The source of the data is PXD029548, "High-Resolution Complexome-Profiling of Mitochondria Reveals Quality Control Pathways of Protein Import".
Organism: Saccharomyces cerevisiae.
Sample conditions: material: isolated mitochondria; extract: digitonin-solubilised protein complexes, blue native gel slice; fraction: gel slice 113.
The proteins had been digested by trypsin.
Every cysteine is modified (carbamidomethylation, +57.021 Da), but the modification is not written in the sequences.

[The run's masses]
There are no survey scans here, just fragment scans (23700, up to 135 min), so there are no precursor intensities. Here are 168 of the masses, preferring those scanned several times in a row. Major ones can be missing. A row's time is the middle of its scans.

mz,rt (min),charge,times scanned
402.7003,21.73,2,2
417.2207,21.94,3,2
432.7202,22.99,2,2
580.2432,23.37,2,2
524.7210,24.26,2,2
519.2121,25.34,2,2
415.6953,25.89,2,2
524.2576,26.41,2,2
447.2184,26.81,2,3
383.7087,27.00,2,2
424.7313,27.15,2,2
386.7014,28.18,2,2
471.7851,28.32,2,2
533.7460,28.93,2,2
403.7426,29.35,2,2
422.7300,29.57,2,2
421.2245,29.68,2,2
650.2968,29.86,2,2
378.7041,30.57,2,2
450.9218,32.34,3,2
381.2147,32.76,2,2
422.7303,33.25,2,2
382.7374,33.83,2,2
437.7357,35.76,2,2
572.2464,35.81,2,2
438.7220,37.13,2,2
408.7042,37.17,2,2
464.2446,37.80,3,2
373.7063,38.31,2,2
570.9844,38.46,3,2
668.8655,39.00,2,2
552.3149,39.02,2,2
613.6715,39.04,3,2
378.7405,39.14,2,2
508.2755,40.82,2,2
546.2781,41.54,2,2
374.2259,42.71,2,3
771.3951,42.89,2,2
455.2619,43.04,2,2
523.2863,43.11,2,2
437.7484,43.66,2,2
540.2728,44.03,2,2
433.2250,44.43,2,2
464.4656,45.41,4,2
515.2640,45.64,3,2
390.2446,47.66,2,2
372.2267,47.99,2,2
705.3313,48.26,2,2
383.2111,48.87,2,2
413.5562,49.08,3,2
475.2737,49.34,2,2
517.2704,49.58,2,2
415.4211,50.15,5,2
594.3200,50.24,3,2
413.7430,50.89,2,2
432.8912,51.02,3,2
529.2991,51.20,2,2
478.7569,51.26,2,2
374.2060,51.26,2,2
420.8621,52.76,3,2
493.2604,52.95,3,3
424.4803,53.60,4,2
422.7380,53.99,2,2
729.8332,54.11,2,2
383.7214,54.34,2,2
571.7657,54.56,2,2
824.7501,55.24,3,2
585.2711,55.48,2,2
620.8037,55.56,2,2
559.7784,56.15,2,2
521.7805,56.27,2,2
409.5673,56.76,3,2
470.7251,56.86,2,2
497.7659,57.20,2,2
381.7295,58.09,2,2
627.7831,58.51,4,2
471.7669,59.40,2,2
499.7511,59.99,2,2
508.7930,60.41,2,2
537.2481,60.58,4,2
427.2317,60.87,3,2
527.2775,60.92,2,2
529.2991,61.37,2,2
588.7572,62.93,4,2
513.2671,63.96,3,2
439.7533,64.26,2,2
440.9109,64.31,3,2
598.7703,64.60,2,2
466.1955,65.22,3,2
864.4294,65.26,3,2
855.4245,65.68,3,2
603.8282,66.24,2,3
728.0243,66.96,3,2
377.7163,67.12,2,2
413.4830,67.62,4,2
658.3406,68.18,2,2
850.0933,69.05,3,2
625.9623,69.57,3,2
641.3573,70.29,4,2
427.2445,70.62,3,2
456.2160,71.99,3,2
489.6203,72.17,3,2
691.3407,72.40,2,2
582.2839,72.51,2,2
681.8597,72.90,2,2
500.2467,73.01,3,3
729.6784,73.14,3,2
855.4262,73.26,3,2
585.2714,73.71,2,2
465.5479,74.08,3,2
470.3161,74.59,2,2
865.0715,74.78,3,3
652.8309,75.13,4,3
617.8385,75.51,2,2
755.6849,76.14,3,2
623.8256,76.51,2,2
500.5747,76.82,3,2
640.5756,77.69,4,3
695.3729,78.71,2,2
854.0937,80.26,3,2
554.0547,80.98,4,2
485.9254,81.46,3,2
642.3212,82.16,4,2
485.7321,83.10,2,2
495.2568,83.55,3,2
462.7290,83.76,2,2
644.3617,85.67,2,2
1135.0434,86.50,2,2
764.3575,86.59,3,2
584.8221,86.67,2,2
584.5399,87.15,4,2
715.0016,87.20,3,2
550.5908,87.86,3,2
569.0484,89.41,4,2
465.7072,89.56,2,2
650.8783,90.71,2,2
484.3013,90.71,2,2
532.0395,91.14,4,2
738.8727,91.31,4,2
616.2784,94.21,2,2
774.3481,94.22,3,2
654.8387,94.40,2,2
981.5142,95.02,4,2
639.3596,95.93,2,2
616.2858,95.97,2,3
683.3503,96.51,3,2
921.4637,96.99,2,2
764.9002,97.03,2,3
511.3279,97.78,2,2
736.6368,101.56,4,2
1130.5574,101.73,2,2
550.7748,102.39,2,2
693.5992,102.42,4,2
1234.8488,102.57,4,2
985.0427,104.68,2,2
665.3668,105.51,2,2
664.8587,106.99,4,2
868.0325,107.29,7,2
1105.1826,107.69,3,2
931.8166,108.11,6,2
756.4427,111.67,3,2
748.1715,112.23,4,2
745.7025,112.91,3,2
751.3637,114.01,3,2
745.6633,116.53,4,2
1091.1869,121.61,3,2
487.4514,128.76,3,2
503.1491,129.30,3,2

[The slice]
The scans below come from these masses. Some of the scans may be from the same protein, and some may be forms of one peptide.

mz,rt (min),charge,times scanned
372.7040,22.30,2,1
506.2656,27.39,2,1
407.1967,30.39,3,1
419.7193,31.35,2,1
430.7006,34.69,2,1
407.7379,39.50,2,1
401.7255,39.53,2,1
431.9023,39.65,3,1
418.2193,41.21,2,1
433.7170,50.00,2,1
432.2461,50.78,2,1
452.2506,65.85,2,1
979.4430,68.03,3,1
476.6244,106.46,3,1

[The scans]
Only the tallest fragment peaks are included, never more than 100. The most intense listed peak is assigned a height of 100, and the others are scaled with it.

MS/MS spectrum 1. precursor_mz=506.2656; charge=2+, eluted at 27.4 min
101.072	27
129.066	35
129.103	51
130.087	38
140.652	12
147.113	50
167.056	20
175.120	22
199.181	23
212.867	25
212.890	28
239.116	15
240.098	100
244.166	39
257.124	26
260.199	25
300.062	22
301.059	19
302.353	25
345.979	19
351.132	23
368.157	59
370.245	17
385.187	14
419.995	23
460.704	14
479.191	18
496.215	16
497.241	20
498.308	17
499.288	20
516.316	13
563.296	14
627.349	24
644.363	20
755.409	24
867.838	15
Best match: (pyro)-QQQQQQLK
Confidence: 99%
Labelled peaks:
240.10	b(2)
368.16	b(3)
129.10	y(1)-H2O
147.11	y(1)
130.09	y(1)-NH3
101.07	Imm-Q
257.12	int QQ
260.20	y(2)
755.41	y(6)-NH3
627.35	y(5)-NH3
351.13	b(3)-NH3
499.29	y(4)-NH3
479.19	b(4)-NH3
498.31	y(4)-H2O
370.25	y(3)-H2O
496.22	b(4)
385.19	int QQQ
516.32	y(4)

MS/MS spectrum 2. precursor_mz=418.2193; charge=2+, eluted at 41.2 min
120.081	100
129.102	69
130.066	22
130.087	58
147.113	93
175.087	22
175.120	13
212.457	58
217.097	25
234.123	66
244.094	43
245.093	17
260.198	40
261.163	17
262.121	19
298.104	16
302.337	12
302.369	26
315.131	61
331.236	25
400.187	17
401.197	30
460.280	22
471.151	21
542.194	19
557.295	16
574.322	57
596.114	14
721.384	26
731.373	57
Best match: NFNEAIK
Confidence: 99%
Labelled peaks:
120.08	Imm-F
147.11	y(1)
129.10	y(1)-H2O
234.12	a(2)
315.13	int NEA
130.09	y(1)-NH3
574.32	y(5)
244.09	int NE
260.20	y(2)
721.38	y(6)
331.24	y(3)
460.28	y(4)
262.12	b(2)
245.09	b(2)-NH3
557.30	y(5)-NH3

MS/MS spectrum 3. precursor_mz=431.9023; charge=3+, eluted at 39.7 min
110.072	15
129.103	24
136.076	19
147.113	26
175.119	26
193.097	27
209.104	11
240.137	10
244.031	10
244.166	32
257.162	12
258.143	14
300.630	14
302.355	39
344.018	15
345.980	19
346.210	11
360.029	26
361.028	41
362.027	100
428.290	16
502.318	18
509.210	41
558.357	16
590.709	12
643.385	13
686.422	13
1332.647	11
Best match: HADANVQLVAQK
Confidence: 99%
Labelled peaks:
509.21	b(5)
147.11	y(1)
129.10	y(1)-H2O
558.36	y(5)
110.07	Imm-H
258.14	y(2)-NH3
686.42	y(6)
257.16	y(2)-H2O
209.10	b(2)
346.21	y(3)

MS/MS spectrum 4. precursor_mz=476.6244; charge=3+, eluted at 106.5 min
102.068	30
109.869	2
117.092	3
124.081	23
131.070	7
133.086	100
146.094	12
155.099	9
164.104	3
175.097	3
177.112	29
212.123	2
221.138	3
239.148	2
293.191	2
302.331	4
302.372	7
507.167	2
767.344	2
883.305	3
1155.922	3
Best match: no peptide assigned

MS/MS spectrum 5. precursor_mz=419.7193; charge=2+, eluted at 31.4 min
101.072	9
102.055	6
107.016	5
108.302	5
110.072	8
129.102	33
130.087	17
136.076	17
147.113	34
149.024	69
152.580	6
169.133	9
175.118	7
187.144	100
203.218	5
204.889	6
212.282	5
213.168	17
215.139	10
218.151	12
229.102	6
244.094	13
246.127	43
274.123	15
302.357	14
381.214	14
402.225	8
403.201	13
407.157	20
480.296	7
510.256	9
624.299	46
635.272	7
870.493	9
Best match: TLNEYAK
Confidence: 99%
Labelled peaks:
187.14	a(2)
624.30	y(5)
147.11	y(1)
129.10	y(1)-H2O
407.16	int NEY
130.09	y(1)-NH3
136.08	Imm-Y
381.21	y(3)
244.09	int NE
218.15	y(2)
215.14	b(2)
510.26	y(4)
102.06	Imm-E

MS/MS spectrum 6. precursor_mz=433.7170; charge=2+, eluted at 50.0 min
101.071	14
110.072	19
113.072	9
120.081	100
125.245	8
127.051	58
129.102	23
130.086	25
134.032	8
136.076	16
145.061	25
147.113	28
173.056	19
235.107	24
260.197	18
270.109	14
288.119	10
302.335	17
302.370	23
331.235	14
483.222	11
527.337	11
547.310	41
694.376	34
Best match: GDFDTAIK
Confidence: 99%
Labelled peaks:
120.08	Imm-F
547.31	y(5)
694.38	y(6)
147.11	y(1)
145.06	a(2)
130.09	y(1)-NH3
129.10	y(1)-H2O
173.06	b(2)
260.20	y(2)
270.11	int DTA-H2O
331.24	y(3)
288.12	int DTA

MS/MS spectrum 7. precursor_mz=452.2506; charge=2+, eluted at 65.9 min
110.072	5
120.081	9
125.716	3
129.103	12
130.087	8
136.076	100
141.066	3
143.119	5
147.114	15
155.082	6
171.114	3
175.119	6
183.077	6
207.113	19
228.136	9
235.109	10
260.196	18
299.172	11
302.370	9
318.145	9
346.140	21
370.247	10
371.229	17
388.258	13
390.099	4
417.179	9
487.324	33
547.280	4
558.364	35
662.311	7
Best match: (pyro)-QAYAVQLK
Confidence: 99%
Labelled peaks:
136.08	Imm-Y
558.36	y(5)
487.32	y(4)
346.14	b(3)
207.11	int AY-CO
260.20	y(2)
371.23	y(3)-NH3
147.11	y(1)
388.26	y(3)
129.10	y(1)-H2O
299.17	int AVQ
235.11	int AY
370.25	y(3)-H2O
417.18	b(4)
228.14	int VQ
318.15	a(3)
130.09	y(1)-NH3
155.08	a(2)
183.08	b(2)
143.12	int AV-CO
171.11	int AV

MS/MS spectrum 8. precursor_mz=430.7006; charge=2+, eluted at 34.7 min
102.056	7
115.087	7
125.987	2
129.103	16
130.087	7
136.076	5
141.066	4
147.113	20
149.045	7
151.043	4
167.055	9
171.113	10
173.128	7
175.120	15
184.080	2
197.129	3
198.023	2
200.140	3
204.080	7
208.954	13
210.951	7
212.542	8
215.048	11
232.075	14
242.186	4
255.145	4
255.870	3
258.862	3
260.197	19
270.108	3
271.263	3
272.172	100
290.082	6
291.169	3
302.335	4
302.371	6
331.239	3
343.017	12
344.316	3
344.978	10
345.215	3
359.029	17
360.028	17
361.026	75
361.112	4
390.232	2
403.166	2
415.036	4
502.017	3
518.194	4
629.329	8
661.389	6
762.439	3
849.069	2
Best match: ACELDPR
Confidence: 90%
Labelled peaks:
272.17	y(2)
175.12	y(1)
232.08	b(2)
629.33	y(5)
102.06	Imm-E
204.08	a(2)
361.11	b(3)
255.15	y(2)-NH3
518.19	int CELD
403.17	int CEL

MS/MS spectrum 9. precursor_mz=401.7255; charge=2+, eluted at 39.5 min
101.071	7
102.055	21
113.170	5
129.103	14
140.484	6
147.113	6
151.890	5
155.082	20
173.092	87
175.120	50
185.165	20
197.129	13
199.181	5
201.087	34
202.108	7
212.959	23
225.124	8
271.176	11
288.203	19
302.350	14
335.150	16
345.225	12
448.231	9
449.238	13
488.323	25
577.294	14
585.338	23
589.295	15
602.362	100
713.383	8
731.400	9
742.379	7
Best match: AENSLLR
Confidence: 98%
Labelled peaks:
602.36	y(5)
173.09	a(2)
175.12	y(1)
201.09	b(2)
488.32	y(4)
585.34	y(5)-NH3
102.06	Imm-E
288.20	y(2)
271.18	y(2)-NH3
731.40	y(6)
713.38	y(6)-H2O

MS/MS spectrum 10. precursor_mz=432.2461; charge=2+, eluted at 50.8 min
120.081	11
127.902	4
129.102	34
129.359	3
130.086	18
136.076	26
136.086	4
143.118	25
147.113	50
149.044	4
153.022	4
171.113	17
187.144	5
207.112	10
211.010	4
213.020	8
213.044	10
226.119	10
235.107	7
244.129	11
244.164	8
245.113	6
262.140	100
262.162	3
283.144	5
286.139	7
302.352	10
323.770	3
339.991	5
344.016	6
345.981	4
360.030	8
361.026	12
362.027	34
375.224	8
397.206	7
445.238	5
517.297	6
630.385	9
Best match: no peptide assigned

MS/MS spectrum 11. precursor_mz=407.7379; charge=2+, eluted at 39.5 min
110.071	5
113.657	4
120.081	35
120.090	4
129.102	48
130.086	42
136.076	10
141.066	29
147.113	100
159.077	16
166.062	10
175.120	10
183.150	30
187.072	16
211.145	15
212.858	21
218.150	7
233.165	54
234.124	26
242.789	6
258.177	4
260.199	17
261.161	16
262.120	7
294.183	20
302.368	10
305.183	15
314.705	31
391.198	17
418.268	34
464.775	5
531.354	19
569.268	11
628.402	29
Best match: ADPIISAK
Confidence: 99%
Labelled peaks:
147.11	y(1)
129.10	y(1)-H2O
130.09	y(1)-NH3
418.27	y(4)
314.71	y(6)++
183.15	int PI-CO
628.40	y(6)
531.35	y(5)
159.08	a(2)
187.07	b(2)
305.18	y(3)
211.15	int PI
218.15	y(2)

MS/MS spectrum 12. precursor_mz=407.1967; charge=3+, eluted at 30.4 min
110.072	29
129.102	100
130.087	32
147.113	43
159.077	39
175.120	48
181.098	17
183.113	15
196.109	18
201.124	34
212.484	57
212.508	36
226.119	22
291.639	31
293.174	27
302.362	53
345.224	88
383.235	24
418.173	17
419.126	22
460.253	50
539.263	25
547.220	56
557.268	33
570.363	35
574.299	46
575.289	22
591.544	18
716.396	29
Best match: KCEEVNDGLR
Confidence: 99%
Labelled peaks:
345.22	y(3)
547.22	b(4)
460.25	y(4)
175.12	y(1)
574.30	y(5)
557.27	y(5)-NH3
419.13	int CEE
418.17	b(3)

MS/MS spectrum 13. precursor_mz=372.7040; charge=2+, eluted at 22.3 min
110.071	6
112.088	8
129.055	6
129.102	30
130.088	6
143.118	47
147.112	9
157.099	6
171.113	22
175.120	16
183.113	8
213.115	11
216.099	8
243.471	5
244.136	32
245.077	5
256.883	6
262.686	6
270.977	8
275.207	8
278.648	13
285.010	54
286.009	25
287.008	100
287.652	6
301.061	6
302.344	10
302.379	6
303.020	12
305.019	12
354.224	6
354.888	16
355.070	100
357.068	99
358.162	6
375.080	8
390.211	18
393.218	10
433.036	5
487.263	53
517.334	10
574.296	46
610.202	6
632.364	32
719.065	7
Best match: GLSPSQR
Confidence: 90%
Labelled peaks:
487.26	y(4)
143.12	a(2)
574.30	y(5)
244.14	y(4)++
171.11	b(2)
390.21	y(3)
175.12	y(1)
278.65	y(5)-H2O++
112.09	Imm-R-NH3
287.65	y(5)++

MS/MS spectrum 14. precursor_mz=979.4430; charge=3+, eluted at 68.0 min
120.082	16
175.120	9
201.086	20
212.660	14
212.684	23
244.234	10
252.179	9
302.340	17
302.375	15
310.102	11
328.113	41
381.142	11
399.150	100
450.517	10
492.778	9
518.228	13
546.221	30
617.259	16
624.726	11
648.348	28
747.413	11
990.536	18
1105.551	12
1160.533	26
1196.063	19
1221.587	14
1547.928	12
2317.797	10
Best match: (pyro)-QSEAFAGQNEDEADLKDDGSVVSGSNKR
Confidence: 90%
Labelled peaks:
399.15	b(4)
328.11	b(3)
546.22	b(5)
648.35	y(6)
1160.53	y(22)++
201.09	int EA
1196.06	y(23)++
990.54	y(10)
617.26	b(6)
120.08	Imm-F
518.23	a(5)
1105.55	y(11)
310.10	b(3)-H2O
381.14	b(4)-H2O
747.41	y(7)
175.12	y(1)

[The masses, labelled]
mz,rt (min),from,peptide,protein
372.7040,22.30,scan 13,GLSPSQR,TOM71
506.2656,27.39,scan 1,(pyro)-QQQQQQLK,TOM71
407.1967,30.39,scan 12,KCEEVNDGLR,EHD3
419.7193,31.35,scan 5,TLNEYAK,EHD3
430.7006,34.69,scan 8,ACELDPR,TOM71
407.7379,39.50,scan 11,ADPIISAK,TOM71
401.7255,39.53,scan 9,AENSLLR,TOM71
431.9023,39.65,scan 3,HADANVQLVAQK,SYG1
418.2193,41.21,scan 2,NFNEAIK,TOM71
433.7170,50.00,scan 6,GDFDTAIK,TOM71
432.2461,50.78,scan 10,not assigned,-
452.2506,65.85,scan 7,(pyro)-QAYAVQLK,TOM71
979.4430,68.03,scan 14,(pyro)-QSEAFAGQNEDEADLKDDGSVVSGSNKR,TOM71
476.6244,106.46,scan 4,not assigned,-

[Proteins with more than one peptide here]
- Scans 1, 2, 6, 7, 8, 9, 11, 13 and 14: 9 peptides of Protein TOM71 (TOM71, P38825). These scans cover residues 2-8, 39-46, 54-81, 117-131, 142-148, 494-501, 556-562 and 618-625 of its 639 residues.
- Scans 5 and 12: 2 peptides of Small ribosomal subunit protein mS47 (EHD3, P28817). These scans cover residues 72-78 and 489-498 of its 500 residues.